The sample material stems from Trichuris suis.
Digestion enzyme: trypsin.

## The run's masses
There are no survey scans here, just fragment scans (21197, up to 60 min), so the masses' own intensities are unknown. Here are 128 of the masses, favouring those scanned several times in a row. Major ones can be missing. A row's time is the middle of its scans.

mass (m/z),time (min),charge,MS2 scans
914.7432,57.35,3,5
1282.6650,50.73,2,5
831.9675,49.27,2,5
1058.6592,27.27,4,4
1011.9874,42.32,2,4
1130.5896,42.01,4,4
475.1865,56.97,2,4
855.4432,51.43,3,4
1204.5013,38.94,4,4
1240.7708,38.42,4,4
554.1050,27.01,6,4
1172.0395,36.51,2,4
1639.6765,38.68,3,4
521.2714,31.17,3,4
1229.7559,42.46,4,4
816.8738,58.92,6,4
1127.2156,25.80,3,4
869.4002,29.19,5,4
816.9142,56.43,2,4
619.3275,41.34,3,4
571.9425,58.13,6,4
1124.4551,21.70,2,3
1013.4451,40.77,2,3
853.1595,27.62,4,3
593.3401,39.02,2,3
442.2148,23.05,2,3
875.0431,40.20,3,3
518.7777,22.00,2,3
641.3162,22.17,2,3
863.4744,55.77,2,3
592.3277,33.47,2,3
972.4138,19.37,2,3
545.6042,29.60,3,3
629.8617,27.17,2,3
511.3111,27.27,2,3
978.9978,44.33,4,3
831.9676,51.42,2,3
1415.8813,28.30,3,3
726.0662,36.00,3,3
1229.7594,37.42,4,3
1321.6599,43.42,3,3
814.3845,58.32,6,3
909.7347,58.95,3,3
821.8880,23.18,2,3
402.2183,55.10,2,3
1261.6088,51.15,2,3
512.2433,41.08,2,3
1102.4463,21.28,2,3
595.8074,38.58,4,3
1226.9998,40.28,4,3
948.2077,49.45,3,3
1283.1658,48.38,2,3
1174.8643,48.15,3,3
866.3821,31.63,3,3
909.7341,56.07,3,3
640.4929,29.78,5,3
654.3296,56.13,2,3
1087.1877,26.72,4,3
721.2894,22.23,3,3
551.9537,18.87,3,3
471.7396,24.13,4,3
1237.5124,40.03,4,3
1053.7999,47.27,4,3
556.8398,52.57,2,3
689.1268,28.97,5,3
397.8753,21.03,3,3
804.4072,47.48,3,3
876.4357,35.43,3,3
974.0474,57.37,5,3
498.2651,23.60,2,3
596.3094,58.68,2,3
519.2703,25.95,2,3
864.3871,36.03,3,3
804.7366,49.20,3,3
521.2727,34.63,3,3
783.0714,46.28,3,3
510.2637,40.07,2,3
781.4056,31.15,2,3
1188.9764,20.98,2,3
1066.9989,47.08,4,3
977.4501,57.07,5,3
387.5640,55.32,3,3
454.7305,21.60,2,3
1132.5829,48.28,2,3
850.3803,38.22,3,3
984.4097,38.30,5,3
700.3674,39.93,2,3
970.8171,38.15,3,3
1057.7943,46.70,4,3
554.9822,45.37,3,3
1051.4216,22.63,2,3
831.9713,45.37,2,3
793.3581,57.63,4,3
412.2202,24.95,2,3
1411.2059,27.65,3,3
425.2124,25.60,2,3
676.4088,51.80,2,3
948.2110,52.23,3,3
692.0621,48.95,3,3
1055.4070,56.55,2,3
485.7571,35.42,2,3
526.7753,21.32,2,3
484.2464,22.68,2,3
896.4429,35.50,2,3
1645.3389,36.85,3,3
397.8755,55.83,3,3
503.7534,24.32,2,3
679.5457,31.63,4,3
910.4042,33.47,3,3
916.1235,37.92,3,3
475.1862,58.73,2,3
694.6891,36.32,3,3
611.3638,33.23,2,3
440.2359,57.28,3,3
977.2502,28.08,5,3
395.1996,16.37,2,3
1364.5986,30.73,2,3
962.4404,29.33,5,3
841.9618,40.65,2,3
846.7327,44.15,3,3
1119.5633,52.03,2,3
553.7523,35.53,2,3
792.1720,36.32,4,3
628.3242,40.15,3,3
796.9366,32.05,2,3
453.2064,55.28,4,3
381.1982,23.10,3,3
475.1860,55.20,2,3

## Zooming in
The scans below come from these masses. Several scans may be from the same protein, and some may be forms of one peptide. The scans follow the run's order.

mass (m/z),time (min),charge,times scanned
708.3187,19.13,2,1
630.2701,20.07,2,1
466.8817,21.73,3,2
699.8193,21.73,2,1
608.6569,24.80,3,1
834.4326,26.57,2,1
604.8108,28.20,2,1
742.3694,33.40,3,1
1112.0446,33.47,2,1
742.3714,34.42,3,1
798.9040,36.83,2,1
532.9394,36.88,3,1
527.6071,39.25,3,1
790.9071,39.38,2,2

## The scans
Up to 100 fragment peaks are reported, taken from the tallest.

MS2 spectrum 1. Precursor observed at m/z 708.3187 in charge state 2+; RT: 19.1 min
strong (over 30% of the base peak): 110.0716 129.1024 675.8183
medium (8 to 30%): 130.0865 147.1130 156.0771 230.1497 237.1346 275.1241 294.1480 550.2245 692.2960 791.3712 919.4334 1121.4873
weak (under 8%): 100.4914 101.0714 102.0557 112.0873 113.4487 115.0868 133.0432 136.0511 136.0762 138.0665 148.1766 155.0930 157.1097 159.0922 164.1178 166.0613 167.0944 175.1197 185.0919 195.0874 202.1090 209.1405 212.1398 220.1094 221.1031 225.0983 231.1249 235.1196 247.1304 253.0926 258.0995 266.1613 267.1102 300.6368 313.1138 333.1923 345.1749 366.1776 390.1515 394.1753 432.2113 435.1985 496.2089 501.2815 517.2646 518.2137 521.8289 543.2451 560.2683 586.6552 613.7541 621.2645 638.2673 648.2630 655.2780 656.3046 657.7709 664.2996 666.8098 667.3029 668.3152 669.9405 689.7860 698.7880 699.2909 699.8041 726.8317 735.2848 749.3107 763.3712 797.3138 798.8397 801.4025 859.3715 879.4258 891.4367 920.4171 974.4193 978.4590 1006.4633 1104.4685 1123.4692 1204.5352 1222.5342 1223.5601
Proposed sequence: RYDDAAVQSDM(ox)K picked at isotope +1 [99%]
Source protein: Chaperone protein DnaK (M513_02876, A0A085MFV2)
Fragment ions: 675.8183 is prec-64^2, 129.1024 is y1-18, 1121.4873 is b10, 147.1130 is y1, 791.3712 is b7, 230.1497 is y2-64, 692.2960 is b6, 550.2245 is b4, 294.1480 is y2, 130.0865 is y1-17, 919.4334 is b8, 763.3712 is a7, 435.1985 is b3, 136.0762 is immonium Y, 496.2089 is y4, 891.4367 is a8, 345.1749 is y3-64, 621.2645 is b5, 1104.4685 is b10-17, 432.2113 is y4-64, 101.0714 is immonium Q, 1006.4633 is b9, 560.2683 is y5-64, 112.0873 is immonium R-17, 978.4590 is a9

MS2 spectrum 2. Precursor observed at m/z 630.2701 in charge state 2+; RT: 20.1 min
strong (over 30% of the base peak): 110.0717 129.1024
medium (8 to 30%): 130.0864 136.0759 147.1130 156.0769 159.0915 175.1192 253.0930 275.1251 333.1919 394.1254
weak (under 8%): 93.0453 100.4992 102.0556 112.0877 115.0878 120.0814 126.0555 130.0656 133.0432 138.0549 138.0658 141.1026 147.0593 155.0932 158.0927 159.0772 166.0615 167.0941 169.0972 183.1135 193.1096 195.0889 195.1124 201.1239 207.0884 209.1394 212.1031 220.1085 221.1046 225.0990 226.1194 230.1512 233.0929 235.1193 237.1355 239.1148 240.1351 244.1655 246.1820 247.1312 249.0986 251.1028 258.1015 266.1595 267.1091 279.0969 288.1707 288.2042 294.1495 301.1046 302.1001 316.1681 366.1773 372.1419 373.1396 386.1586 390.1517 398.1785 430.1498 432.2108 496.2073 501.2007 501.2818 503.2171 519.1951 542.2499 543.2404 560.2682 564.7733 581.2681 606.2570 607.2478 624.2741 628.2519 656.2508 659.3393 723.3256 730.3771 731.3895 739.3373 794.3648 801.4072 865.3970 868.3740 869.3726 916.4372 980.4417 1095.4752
Proposed sequence: YDDAAVQSDM(ox)K picked at isotope +1 [99%]
Source protein: Chaperone protein DnaK (M513_02876, A0A085MFV2)
Fragment ions: 129.1024 is y1-18, 136.0759 is immonium Y, 147.1130 is y1, 130.0864 is y1-17, 394.1254 is b3, 251.1028 is a2, 279.0969 is b2, 294.1495 is y2, 496.2073 is y4, 624.2741 is y5, 794.3648 is y7, 980.4417 is y9, 607.2478 is y5-17, 916.4372 is y9-64, 730.3771 is y7-64, 723.3256 is y6, 659.3393 is y6-64, 606.2570 is y5-18, 865.3970 is y8, 302.1001 is int DDA, 560.2682 is y5-64, 801.4072 is y8-64, 432.2108 is y4-64, 230.1512 is y2-64, 1095.4752 is y10

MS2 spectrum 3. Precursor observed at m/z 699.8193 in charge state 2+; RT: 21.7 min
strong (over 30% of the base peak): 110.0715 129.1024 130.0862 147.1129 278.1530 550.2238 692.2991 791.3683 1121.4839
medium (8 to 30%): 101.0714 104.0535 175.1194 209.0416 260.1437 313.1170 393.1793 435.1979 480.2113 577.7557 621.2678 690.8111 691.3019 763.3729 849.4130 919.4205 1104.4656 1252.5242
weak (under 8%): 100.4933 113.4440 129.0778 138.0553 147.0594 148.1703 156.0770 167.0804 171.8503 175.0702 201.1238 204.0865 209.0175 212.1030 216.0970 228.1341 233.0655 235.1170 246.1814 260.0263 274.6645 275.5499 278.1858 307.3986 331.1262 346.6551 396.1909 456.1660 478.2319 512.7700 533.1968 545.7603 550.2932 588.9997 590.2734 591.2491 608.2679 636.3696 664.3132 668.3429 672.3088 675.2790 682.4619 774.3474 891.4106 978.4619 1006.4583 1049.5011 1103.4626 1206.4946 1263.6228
Proposed sequence: RYDDAAVQSDMK [99%]
Source protein: Chaperone protein DnaK (M513_02876, A0A085MFV2)
Fragment ions: 1121.4839 is b10, 278.1530 is y2, 129.1024 is y1-18, 147.1129 is y1, 692.2991 is b6, 791.3683 is b7, 130.0862 is y1-17, 550.2238 is b4, 480.2113 is y4, 919.4205 is b8, 763.3729 is a7, 691.3019 is prec-17^2, 435.1979 is b3, 104.0535 is immonium M, 1252.5242 is b11, 690.8111 is prec-18^2, 393.1793 is y3, 849.4130 is y8, 1104.4656 is b10-17, 101.0714 is immonium Q, 260.1437 is y2-18, 621.2678 is b5, 533.1968 is b4-17, 774.3474 is b7-17, 675.2790 is b6-17, 608.2679 is y5, 591.2491 is y5-17, 1006.4583 is b9, 331.1262 is int QSD, 396.1909 is b7^2, 978.4619 is a9, 228.1341 is int VQ, 346.6551 is b6^2, 216.0970 is int QS

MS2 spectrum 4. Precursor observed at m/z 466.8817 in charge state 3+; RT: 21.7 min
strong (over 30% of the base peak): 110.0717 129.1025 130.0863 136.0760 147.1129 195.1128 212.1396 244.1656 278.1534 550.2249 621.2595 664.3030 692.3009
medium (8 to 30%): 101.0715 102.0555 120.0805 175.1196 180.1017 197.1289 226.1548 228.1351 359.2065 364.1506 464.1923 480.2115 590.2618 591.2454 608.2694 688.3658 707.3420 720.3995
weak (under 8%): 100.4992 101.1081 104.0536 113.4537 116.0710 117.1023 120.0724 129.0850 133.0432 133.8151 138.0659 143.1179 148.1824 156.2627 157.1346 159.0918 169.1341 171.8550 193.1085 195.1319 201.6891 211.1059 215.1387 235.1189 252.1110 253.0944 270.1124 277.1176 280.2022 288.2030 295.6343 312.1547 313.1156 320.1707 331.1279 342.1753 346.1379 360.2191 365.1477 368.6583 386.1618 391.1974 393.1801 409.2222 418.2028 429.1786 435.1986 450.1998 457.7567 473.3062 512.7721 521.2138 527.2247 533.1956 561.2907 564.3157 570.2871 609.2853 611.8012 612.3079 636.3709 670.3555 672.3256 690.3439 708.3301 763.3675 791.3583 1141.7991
Same neutral mass as scan 3, in a different charge state and at about the same time. The peaks in common include scan 3's b4, b5, b6, y1, y2, y3, y4 and y5.
Proposed sequence: RYDDAAVQSDMK [99%]
Source protein: Chaperone protein DnaK (M513_02876, A0A085MFV2)
Fragment ions: 129.1025 is y1-18, 147.1129 is y1, 550.2249 is b4, 692.3009 is b6, 621.2595 is b5, 130.0863 is y1-17, 278.1534 is y2, 136.0760 is immonium Y, 664.3030 is a6, 591.2454 is y5-17, 480.2115 is y4, 608.2694 is y5, 707.3420 is y6, 590.2618 is y5-18, 101.0715 is immonium Q, 104.0536 is immonium M, 101.1081 is immonium K, 435.1986 is b3, 393.1801 is y3, 295.6343 is y5-18^2, 533.1956 is b4-17, 320.1707 is b2

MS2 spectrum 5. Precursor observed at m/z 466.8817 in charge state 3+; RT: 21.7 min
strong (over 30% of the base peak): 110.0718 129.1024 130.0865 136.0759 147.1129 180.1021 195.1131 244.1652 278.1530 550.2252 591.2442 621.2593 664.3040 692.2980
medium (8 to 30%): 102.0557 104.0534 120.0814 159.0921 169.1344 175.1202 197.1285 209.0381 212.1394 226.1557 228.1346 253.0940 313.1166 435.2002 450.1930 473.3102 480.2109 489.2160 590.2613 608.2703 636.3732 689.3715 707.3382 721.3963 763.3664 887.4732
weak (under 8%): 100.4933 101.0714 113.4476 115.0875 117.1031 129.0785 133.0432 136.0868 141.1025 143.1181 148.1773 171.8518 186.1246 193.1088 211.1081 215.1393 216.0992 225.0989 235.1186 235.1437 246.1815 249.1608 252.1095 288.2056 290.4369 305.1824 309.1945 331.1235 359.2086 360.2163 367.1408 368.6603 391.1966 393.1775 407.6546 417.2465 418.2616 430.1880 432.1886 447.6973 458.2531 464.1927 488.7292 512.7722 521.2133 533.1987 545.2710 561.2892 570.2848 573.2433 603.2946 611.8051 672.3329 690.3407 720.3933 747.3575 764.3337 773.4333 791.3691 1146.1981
Same precursor as scan 4 and at about the same time. Recurring here: scan 4's b5, b6, y1, y2, y3, y4, y5 and y6.
Proposed sequence: RYDDAAVQSDMK [99%]
Source protein: Chaperone protein DnaK (M513_02876, A0A085MFV2)
Fragment ions: 129.1024 is y1-18, 550.2252 is b4, 147.1129 is y1, 692.2980 is b6, 621.2593 is b5, 136.0759 is immonium Y, 130.0865 is y1-17, 664.3040 is a6, 278.1530 is y2, 591.2442 is y5-17, 608.2703 is y5, 480.2109 is y4, 707.3382 is y6, 435.2002 is b3, 590.2613 is y5-18, 104.0534 is immonium M, 313.1166 is int QSD-18, 393.1775 is y3, 101.0714 is immonium Q, 791.3691 is b7, 331.1235 is int QSD, 533.1987 is b4-17

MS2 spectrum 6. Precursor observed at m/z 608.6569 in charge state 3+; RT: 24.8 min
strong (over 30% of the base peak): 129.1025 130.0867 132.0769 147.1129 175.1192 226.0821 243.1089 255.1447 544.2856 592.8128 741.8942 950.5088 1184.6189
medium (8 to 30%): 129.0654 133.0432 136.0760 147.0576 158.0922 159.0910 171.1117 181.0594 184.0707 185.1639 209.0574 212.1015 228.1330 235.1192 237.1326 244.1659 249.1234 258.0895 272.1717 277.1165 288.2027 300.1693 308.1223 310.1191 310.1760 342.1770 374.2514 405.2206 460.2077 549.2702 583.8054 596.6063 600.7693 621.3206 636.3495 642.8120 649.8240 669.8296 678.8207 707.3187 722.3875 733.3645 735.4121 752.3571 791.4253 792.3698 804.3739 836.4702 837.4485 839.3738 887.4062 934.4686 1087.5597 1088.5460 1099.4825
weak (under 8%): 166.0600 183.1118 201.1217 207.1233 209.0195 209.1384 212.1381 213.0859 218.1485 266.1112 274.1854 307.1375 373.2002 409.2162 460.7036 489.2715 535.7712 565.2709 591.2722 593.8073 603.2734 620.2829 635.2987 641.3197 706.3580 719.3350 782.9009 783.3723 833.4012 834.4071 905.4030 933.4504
Proposed sequence: NQVALNPHNTVFDAKR [99%]
Source protein: Chaperone protein DnaK (M513_02876, A0A085MFV2)
Fragment ions: 175.1192 is y1, 592.8128 is y10^2, 243.1089 is b2, 950.5088 is y8, 544.2856 is y9^2, 226.0821 is b2-17, 1184.6189 is y10, 741.8942 is y13^2, 836.4702 is y7, 374.2514 is y3, 636.3495 is y5, 791.4253 is y14^2, 342.1770 is b3, 583.8054 is y10-18^2, 1087.5597 is y9, 735.4121 is y6, 158.0922 is y1-17, 649.8240 is y11^2, 535.7712 is y9-17^2, 489.2715 is y4, 641.3197 is y11-17^2

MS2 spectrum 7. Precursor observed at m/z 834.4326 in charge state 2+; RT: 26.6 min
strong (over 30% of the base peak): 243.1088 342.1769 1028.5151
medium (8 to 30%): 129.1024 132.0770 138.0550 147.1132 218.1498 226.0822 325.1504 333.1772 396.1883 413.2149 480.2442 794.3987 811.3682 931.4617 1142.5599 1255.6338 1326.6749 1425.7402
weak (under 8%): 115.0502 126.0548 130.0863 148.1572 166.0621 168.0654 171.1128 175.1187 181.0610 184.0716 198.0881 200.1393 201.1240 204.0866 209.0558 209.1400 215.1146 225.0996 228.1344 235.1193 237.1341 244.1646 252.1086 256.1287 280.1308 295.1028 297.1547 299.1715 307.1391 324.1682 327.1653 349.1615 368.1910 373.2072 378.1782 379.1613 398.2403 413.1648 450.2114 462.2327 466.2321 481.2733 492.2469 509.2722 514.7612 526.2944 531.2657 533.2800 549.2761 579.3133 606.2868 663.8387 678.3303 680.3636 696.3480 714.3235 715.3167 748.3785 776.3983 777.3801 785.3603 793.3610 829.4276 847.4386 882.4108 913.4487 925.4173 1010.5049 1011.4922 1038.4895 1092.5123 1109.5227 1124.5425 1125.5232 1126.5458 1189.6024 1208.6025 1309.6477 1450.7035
Compared with scan 6, the neutral mass is about 156.10 Da lighter. Shared peaks include that scan's b2 and b3. Moved by the same mass: scan 6's y3 to 218.1498 (y2 here), y4 to 333.1772 (y3 here), y5 to 480.2442 (y4 here), y6 to 579.3133 (y5 here), y7 to 680.3636 (y6 here).
Proposed sequence: NQVALNPHNTVFDAK [99%]
Source protein: Chaperone protein DnaK (M513_02876, A0A085MFV2)
Fragment ions: 243.1088 is b2, 1028.5151 is y9, 342.1769 is b3, 226.0822 is b2-17, 218.1498 is y2, 413.2149 is b4, 1326.6749 is y12, 931.4617 is y8, 794.3987 is y7, 129.1024 is y1-18, 1142.5599 is y10, 147.1132 is y1, 1255.6338 is y11, 325.1504 is b3-17, 480.2442 is y4, 396.1883 is b4-17, 1425.7402 is y13, 333.1772 is y3, 680.3636 is y6, 549.2761 is int PHNTV, 1010.5049 is y9-18, 130.0863 is y1-17, 235.1193 is int PH, 200.1393 is y2-18, 228.1344 is int QV, 1011.4922 is y9-17, 299.1715 is int QVA, 514.7612 is y9^2, 1309.6477 is y12-17, 526.2944 is b5, 777.3801 is y7-17, 696.3480 is int PHNTVF, 450.2114 is int PHNT, 1125.5232 is y10-17, 579.3133 is y5, 349.1615 is int NPH, 776.3983 is y7-18, 215.1146 is a2, 466.2321 is y8^2, 1450.7035 is b13, 252.1086 is int HN, 913.4487 is y8-18, 171.1128 is int VA, 225.0996 is b2-18, 398.2403 is int VALN, 462.2327 is y4-18, 324.1682 is b3-18, 1124.5425 is y10-18, 201.1240 is y2-17, 663.8387 is y12^2, 509.2722 is b5-17

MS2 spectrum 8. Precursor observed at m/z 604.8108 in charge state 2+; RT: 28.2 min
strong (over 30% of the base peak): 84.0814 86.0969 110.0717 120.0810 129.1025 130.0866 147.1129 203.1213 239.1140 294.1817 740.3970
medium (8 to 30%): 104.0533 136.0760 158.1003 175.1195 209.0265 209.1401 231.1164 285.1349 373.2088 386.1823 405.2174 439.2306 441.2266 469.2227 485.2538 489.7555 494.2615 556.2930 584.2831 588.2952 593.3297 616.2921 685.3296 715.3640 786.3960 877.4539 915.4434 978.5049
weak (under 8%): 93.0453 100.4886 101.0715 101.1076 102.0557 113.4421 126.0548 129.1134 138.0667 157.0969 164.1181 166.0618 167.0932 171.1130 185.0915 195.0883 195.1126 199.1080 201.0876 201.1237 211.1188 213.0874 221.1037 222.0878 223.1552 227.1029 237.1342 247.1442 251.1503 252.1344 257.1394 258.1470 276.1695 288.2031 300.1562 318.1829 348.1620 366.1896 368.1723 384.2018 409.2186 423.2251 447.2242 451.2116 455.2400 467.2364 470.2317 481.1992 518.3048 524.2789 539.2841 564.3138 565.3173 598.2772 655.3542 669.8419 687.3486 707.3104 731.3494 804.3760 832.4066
Proposed sequence: MVTHFVAEFK [99%]
Source protein: Chaperone protein DnaK (M513_02876, A0A085MFV2)
Fragment ions: 110.0717 is immonium H, 203.1213 is a2, 129.1025 is y1-18, 84.0814 is immonium K-17, 294.1817 is y2, 147.1129 is y1, 120.0810 is immonium F, 740.3970 is y6, 130.0866 is y1-17, 239.1140 is int TH, 104.0533 is immonium M, 386.1823 is int THF, 593.3297 is y5, 231.1164 is b2, 494.2615 is y4, 978.5049 is y8, 439.2306 is y7^2, 616.2921 is b5, 877.4539 is y7, 405.2174 is y3-18, 485.2538 is int VTHF, 469.2227 is b4, 715.3640 is b6, 285.1349 is int HF, 588.2952 is a5, 489.7555 is y8^2, 441.2266 is a4, 915.4434 is b8, 786.3960 is b7, 423.2251 is y3, 276.1695 is y2-18, 447.2242 is int FVAE, 384.2018 is int HFV, 211.1188 is int TH-28, 455.2400 is int HFVA, 598.2772 is b5-18, 318.1829 is int FVA, 221.1037 is int TH-18, 257.1394 is int HF-28, 201.1237 is int VT, 451.2116 is b4-18, 300.1562 is int VAE, 201.0876 is int AE, 247.1442 is int FV, 171.1130 is int VA, 101.1076 is immonium K, 368.1723 is int THF-18, 102.0557 is immonium E

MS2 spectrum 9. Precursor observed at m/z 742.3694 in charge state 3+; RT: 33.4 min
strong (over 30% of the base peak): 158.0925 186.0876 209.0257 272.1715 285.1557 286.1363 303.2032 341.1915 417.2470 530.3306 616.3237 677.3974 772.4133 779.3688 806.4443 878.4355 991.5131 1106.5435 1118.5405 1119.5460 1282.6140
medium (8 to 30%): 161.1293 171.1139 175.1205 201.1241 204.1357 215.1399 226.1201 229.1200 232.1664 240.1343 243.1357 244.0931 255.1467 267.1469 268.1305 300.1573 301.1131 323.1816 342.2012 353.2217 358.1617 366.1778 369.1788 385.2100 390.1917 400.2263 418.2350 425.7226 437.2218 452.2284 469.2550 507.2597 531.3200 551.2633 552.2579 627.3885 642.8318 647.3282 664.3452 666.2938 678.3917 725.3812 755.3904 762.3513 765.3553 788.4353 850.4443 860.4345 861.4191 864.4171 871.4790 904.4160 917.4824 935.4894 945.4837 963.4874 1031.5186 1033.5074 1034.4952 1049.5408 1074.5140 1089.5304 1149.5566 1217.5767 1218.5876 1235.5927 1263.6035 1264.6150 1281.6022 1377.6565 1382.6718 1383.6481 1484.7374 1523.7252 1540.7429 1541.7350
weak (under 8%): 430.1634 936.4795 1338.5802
Proposed sequence: NAVGIDLGTTYSC(cam)VGVFQHGK picked at isotope +2 [99%]
Source protein: Chaperone protein DnaK (M513_02876, A0A085MFV2)
Fragment ions: 158.0925 is a2, 186.0876 is b2, 772.4133 is y7, 285.1557 is b3, 1119.5460 is y10 iso1, 341.1915 is y3, 1118.5405 is y10, 616.3237 is y5, 1282.6140 is y11 iso1, 1541.7350 is y14 iso1, 1281.6022 is y11, 268.1305 is b3-17, 871.4790 is y8, 551.2633 is y10-17^2, 1031.5186 is y9, 204.1357 is y2, 267.1469 is b3-18, 1382.6718 is y12, 385.2100 is int VGID, 1540.7429 is y14, 762.3513 is y14-17^2, 452.2284 is y4-17, 469.2550 is y4, 1264.6150 is y11-18 iso1, 1263.6035 is y11-18, 342.2012 is int IDL, 323.1816 is y3-18, 755.3904 is y7-17

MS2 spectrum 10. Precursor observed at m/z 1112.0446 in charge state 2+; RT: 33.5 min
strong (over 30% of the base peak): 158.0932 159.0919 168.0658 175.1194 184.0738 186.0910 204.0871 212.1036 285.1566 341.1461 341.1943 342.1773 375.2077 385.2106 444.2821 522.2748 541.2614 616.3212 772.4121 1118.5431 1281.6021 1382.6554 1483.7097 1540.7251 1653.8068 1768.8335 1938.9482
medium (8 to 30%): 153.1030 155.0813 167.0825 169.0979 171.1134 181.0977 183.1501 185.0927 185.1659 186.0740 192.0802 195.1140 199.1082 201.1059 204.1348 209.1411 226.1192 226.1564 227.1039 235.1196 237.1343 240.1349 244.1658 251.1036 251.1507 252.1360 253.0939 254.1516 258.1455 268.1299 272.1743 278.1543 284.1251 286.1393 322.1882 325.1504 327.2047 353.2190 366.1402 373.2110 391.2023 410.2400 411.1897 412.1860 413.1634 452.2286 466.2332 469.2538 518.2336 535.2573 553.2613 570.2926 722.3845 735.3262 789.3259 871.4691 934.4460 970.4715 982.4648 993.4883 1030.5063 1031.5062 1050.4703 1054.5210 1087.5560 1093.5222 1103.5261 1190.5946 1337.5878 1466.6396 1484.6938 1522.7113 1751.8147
Proposed sequence: NAVGIDLGTTYSC(cam)VGVFQHGK [99%]
Source protein: Chaperone protein DnaK (M513_02876, A0A085MFV2)
Fragment ions: 1540.7251 is y14, 285.1566 is b3, 616.3212 is y5, 772.4121 is y7, 1118.5431 is y10, 342.1773 is b4, 1768.8335 is y16, 1382.6554 is y12, 1281.6021 is y11, 186.0910 is b2, 341.1943 is y3, 1653.8068 is y15, 1938.9482 is y18, 158.0932 is a2, 1483.7097 is y13, 385.2106 is int VGID, 373.2110 is int LGTT, 1031.5062 is y9, 286.1393 is int GID, 722.3845 is b8-18, 1522.7113 is y14-18, 570.2926 is b6, 469.2538 is y4, 553.2613 is b6-17, 325.1504 is b4-17, 268.1299 is b3-17, 171.1134 is int AV, 452.2286 is y4-17, 1103.5261 is prec-17^2, 251.1036 is int YS, 204.1348 is y2, 1751.8147 is y16-17, 1087.5560 is b11-18

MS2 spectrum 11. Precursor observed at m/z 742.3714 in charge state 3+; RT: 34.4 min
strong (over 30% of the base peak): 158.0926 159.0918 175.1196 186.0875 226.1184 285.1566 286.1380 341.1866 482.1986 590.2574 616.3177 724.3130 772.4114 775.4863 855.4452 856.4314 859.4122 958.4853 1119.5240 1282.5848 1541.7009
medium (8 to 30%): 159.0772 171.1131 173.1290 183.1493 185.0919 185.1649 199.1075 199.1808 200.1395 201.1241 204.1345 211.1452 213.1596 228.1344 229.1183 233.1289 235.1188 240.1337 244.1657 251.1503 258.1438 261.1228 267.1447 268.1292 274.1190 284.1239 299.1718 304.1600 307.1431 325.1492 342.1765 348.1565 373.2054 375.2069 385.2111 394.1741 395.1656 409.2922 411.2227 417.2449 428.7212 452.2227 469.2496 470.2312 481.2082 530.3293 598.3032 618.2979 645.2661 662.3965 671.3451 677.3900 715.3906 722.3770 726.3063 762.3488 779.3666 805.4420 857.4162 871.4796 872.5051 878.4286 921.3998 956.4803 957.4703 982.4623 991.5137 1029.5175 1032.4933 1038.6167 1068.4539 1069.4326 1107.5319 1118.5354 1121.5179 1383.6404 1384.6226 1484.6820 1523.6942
Proposed sequence: NAVGIDLGTTYSC(cam)VGVFQHGK picked at isotope +2 [99%]
Source protein: Chaperone protein DnaK (M513_02876, A0A085MFV2)
Fragment ions: 158.0926 is a2, 186.0875 is b2, 772.4114 is y7, 285.1566 is b3, 286.1380 is int GID, 616.3177 is y5, 228.1344 is int AVG, 871.4796 is y8, 268.1292 is b3-17, 452.2227 is y4-17, 342.1765 is b4, 204.1345 is y2, 469.2496 is y4, 385.2111 is int VGID, 762.3488 is y14-17^2, 267.1447 is b3-18, 715.3906 is y6, 722.3770 is b8-18, 325.1492 is b4-17, 1118.5354 is y10, 1523.6942 is y14-17

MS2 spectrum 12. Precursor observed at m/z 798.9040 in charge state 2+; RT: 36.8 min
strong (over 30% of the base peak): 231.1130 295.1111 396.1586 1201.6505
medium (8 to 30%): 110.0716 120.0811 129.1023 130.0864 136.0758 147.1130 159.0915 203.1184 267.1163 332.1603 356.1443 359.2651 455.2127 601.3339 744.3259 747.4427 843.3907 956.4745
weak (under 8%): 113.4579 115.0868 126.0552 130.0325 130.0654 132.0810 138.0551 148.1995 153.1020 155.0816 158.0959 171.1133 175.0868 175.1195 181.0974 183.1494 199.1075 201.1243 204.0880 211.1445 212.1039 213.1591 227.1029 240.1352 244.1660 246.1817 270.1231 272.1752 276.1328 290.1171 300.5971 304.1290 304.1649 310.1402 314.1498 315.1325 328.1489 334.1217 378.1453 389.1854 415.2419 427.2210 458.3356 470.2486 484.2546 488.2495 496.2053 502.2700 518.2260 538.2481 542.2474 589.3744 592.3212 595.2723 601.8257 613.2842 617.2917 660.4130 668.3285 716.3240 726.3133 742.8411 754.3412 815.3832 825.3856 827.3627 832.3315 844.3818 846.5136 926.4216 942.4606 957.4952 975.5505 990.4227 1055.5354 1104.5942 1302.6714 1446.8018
Proposed sequence: M(ox)FTPEEVSAMVLVK [99%]
Source protein: Chaperone protein DnaK (M513_02876, A0A085MFV2)
Fragment ions: 295.1111 is b2, 231.1130 is b2-64, 1201.6505 is y11, 396.1586 is b3, 267.1163 is a2, 332.1603 is b3-64, 455.2127 is int PEEV, 356.1443 is int PEE, 129.1023 is y1-18, 147.1130 is y1, 747.4427 is y7, 120.0811 is immonium F, 601.3339 is y11^2, 359.2651 is y3, 130.0864 is y1-17, 975.5505 is y9, 846.5136 is y8, 199.1075 is int TP, 1104.5942 is y10, 589.3744 is y5, 246.1817 is y2, 227.1029 is int PE, 613.2842 is int PEEVSA, 458.3356 is y4, 389.1854 is int VSAM, 660.4130 is y6, 310.1402 is int TPE-18, 542.2474 is int PEEVS, 181.0974 is int TP-18, 378.1453 is b3-18, 290.1171 is int SAM, 592.3212 is y11-18^2, 990.4227 is b9-18, 213.1591 is int VL, 328.1489 is int TPE, 415.2419 is y8-17^2, 171.1133 is int TP-28

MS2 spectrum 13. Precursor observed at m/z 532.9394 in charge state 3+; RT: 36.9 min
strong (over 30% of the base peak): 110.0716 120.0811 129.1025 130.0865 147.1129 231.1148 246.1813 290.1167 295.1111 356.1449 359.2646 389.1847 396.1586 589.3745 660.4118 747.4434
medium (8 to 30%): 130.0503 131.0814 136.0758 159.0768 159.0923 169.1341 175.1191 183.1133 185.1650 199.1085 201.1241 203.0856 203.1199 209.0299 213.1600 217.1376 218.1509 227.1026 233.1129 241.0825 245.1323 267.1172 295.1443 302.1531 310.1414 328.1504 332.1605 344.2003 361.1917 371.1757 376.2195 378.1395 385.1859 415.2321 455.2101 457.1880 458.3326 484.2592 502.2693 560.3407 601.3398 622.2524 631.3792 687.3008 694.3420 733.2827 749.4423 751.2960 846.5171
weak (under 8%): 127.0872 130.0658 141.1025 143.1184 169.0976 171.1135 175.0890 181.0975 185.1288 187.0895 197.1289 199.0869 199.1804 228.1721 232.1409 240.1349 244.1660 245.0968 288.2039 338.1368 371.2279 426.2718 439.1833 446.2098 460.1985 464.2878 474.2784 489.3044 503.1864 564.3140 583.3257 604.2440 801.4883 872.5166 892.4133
Same neutral mass as scan 12, in a different charge state and at about the same time. Recurring here: scan 12's y1, y2, y3, y4, y5, y6, y7 and y8.
Proposed sequence: M(ox)FTPEEVSAMVLVK [99%]
Source protein: Chaperone protein DnaK (M513_02876, A0A085MFV2)
Fragment ions: 295.1111 is b2, 747.4434 is y7, 356.1449 is int PEE, 396.1586 is b3, 147.1129 is y1, 129.1025 is y1-18, 120.0811 is immonium F, 589.3745 is y5, 389.1847 is int VSAM, 231.1148 is b2-64, 359.2646 is y3, 660.4118 is y6, 246.1813 is y2, 290.1167 is int SAM, 130.0865 is y1-17, 458.3326 is y4, 751.2960 is b6, 344.2003 is int MVL, 622.2524 is b5, 302.1531 is int AMV, 733.2827 is b6-18, 267.1172 is a2, 332.1605 is b3-64, 455.2101 is int PEEV, 846.5171 is y8, 328.1504 is int TPE, 687.3008 is b6-64, 310.1414 is int TPE-18, 604.2440 is b5-18, 338.1368 is int PEE-18, 228.1721 is y2-18

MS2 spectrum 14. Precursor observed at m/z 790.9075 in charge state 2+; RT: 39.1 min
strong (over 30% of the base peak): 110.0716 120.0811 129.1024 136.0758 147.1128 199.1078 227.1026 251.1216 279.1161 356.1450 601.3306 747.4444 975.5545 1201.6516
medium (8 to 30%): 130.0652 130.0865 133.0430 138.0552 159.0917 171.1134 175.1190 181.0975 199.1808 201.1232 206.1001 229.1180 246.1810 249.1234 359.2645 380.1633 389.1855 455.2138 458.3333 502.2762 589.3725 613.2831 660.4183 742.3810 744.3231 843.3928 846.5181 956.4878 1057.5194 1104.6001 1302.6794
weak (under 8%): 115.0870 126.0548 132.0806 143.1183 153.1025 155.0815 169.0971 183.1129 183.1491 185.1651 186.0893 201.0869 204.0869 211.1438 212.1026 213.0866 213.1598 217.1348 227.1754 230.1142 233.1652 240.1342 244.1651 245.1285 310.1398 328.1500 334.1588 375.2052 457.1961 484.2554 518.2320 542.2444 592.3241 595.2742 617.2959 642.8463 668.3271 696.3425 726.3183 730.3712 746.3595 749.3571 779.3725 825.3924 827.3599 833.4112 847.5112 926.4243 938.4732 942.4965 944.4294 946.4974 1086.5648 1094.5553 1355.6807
Compared with scan 12, this peptide measures about 15.99 Da lighter. Recurring here: scan 12's y5, y6, y7, y8, y9, y10, y11 and y11^2. Shifted by that mass: scan 12's b2 to 279.1161, b3 to 380.1633.
Proposed sequence: MFTPEEVSAMVLVK [99%]
Source protein: Chaperone protein DnaK (M513_02876, A0A085MFV2)
Fragment ions: 251.1216 is a2, 279.1161 is b2, 120.0811 is immonium F, 129.1024 is y1-18, 601.3306 is y11^2, 1201.6516 is y11, 356.1450 is int PEE, 975.5545 is y9, 747.4444 is y7, 227.1026 is int PE, 199.1078 is int TP, 147.1128 is y1, 380.1633 is b3, 455.2138 is int PEEV, 846.5181 is y8, 1104.6001 is y10, 130.0865 is y1-17, 246.1810 is y2, 249.1234 is int FT, 359.2645 is y3, 171.1134 is int TP-28, 181.0975 is int TP-18, 458.3333 is y4, 660.4183 is y6, 613.2831 is int PEEVSA, 201.1232 is int EV-28, 589.3725 is y5, 389.1855 is int VSAM, 229.1180 is int EV, 310.1398 is int TPE-18, 185.1651 is int VL-28, 642.8463 is y12-18^2, 457.1961 is int TPEE, 213.1598 is int VL, 328.1500 is int TPE, 542.2444 is int PEEVS, 592.3241 is y11-18^2

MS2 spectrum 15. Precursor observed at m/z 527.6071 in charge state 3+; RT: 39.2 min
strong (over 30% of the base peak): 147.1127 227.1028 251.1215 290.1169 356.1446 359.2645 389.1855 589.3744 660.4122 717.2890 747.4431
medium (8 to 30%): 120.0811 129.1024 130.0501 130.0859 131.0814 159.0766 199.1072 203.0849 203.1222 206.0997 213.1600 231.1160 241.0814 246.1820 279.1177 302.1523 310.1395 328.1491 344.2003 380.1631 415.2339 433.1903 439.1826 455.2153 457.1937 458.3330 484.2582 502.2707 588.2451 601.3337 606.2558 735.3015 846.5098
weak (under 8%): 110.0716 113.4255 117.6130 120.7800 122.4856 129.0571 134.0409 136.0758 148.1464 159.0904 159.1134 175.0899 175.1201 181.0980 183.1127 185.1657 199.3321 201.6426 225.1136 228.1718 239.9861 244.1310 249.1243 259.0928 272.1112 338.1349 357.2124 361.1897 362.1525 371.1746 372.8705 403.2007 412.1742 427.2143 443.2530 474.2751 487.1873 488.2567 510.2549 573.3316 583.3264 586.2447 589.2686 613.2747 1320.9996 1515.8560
The same neutral mass as scan 14, at another charge and at about the same time. Recurring here: scan 14's y2, y3, y4, y5, y6, y7, y8 and y11^2.
Proposed sequence: MFTPEEVSAMVLVK [99%]
Source protein: Chaperone protein DnaK (M513_02876, A0A085MFV2)
Fragment ions: 747.4431 is y7, 356.1446 is int PEE, 227.1028 is int PE, 589.3744 is y5, 389.1855 is int VSAM, 359.2645 is y3, 147.1127 is y1, 251.1215 is a2, 660.4122 is y6, 290.1169 is int SAM, 717.2890 is b6-18, 458.3330 is y4, 380.1631 is b3, 246.1820 is y2, 199.1072 is int TP, 302.1523 is int AMV, 131.0814 is int SA-28, 279.1177 is b2, 130.0859 is y1-17, 735.3015 is b6, 328.1491 is int TPE, 120.0811 is immonium F, 129.1024 is y1-18, 344.2003 is int MVL, 455.2153 is int PEEV, 310.1395 is int TPE-18, 606.2558 is b5, 231.1160 is int MV, 203.1222 is int MV-28, 457.1937 is int TPEE, 588.2451 is b5-18, 846.5098 is y8, 159.0766 is int SA, 601.3337 is y11^2, 213.1600 is int VL, 241.0814 is int EE-18, 415.2339 is int AMVL, 203.0849 is int AM, 249.1243 is int FT, 259.0928 is int EE, 338.1349 is int PEE-18, 228.1718 is y2-18, 185.1657 is int VL-28, 362.1525 is b3-18, 175.0899 is int AM-28, 181.0980 is int TP-18

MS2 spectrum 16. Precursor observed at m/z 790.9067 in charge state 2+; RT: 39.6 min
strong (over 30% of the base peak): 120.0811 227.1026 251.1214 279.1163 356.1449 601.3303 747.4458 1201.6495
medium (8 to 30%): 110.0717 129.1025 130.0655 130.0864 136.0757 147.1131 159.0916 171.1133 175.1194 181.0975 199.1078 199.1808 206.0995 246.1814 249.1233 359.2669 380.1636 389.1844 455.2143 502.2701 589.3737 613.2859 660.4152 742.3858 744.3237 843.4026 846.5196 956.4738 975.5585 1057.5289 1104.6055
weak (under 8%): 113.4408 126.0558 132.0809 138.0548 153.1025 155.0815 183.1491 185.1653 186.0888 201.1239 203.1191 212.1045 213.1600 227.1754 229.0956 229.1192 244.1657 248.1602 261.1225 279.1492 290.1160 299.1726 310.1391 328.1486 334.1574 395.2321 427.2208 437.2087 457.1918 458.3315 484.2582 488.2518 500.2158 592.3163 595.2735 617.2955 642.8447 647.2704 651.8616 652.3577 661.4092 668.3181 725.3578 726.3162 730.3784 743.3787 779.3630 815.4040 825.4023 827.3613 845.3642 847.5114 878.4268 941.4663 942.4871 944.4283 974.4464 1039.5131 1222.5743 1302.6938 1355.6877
The same neutral mass as scan 15, at another charge and at about the same time. Shared peaks include scan 15's y2, y3, y4, y5, y6, y7, y8 and y11^2.
Proposed sequence: MFTPEEVSAMVLVK [99%]
Source protein: Chaperone protein DnaK (M513_02876, A0A085MFV2)
Fragment ions: 251.1214 is a2, 279.1163 is b2, 1201.6495 is y11, 120.0811 is immonium F, 356.1449 is int PEE, 601.3303 is y11^2, 227.1026 is int PE, 747.4458 is y7, 129.1025 is y1-18, 975.5585 is y9, 147.1131 is y1, 199.1078 is int TP, 380.1636 is b3, 846.5196 is y8, 455.2143 is int PEEV, 1104.6055 is y10, 359.2669 is y3, 130.0864 is y1-17, 249.1233 is int FT, 246.1814 is y2, 660.4152 is y6, 171.1133 is int TP-28, 181.0975 is int TP-18, 389.1844 is int VSAM, 613.2859 is int PEEVSA, 589.3737 is y5, 458.3315 is y4, 310.1391 is int TPE-18, 201.1239 is int EV-28, 185.1653 is int VL-28, 457.1918 is int TPEE, 229.1192 is int EV, 1302.6938 is y12, 642.8447 is y12-18^2, 652.3577 is y12^2 iso1, 328.1486 is int TPE, 974.4464 is b9-18, 592.3163 is y11-18^2, 651.8616 is y12^2, 213.1600 is int VL, 290.1160 is int SAM

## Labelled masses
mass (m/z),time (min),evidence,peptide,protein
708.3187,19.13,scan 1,RYDDAAVQSDM(ox)K picked at isotope +1,Chaperone protein DnaK (A0A085MFV2)
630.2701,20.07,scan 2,YDDAAVQSDM(ox)K picked at isotope +1,Chaperone protein DnaK (A0A085MFV2)
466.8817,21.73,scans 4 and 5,RYDDAAVQSDMK,Chaperone protein DnaK (A0A085MFV2)
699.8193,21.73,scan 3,RYDDAAVQSDMK,Chaperone protein DnaK (A0A085MFV2)
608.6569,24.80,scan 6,NQVALNPHNTVFDAKR,Chaperone protein DnaK (A0A085MFV2)
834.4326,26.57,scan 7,NQVALNPHNTVFDAK,Chaperone protein DnaK (A0A085MFV2)
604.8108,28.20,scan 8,MVTHFVAEFK,Chaperone protein DnaK (A0A085MFV2)
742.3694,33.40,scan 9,NAVGIDLGTTYSC(cam)VGVFQHGK picked at isotope +2,Chaperone protein DnaK (A0A085MFV2)
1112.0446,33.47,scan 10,NAVGIDLGTTYSC(cam)VGVFQHGK,Chaperone protein DnaK (A0A085MFV2)
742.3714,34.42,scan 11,NAVGIDLGTTYSC(cam)VGVFQHGK picked at isotope +2,Chaperone protein DnaK (A0A085MFV2)
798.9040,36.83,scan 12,M(ox)FTPEEVSAMVLVK,Chaperone protein DnaK (A0A085MFV2)
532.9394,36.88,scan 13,M(ox)FTPEEVSAMVLVK,Chaperone protein DnaK (A0A085MFV2)
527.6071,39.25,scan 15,MFTPEEVSAMVLVK,Chaperone protein DnaK (A0A085MFV2)
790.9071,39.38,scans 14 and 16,MFTPEEVSAMVLVK,Chaperone protein DnaK (A0A085MFV2)

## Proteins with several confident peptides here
- Scans 1, 2, 3, 4, 5, 6, 7, 8, 9, 10, 11, 12, 13, 14, 15 and 16: 7 peptides of Chaperone protein DnaK (M513_02876, A0A085MFV2). These scans cover residues 4-24, 56-71, 76-87, 112-125 and 236-245 of its 652 residues.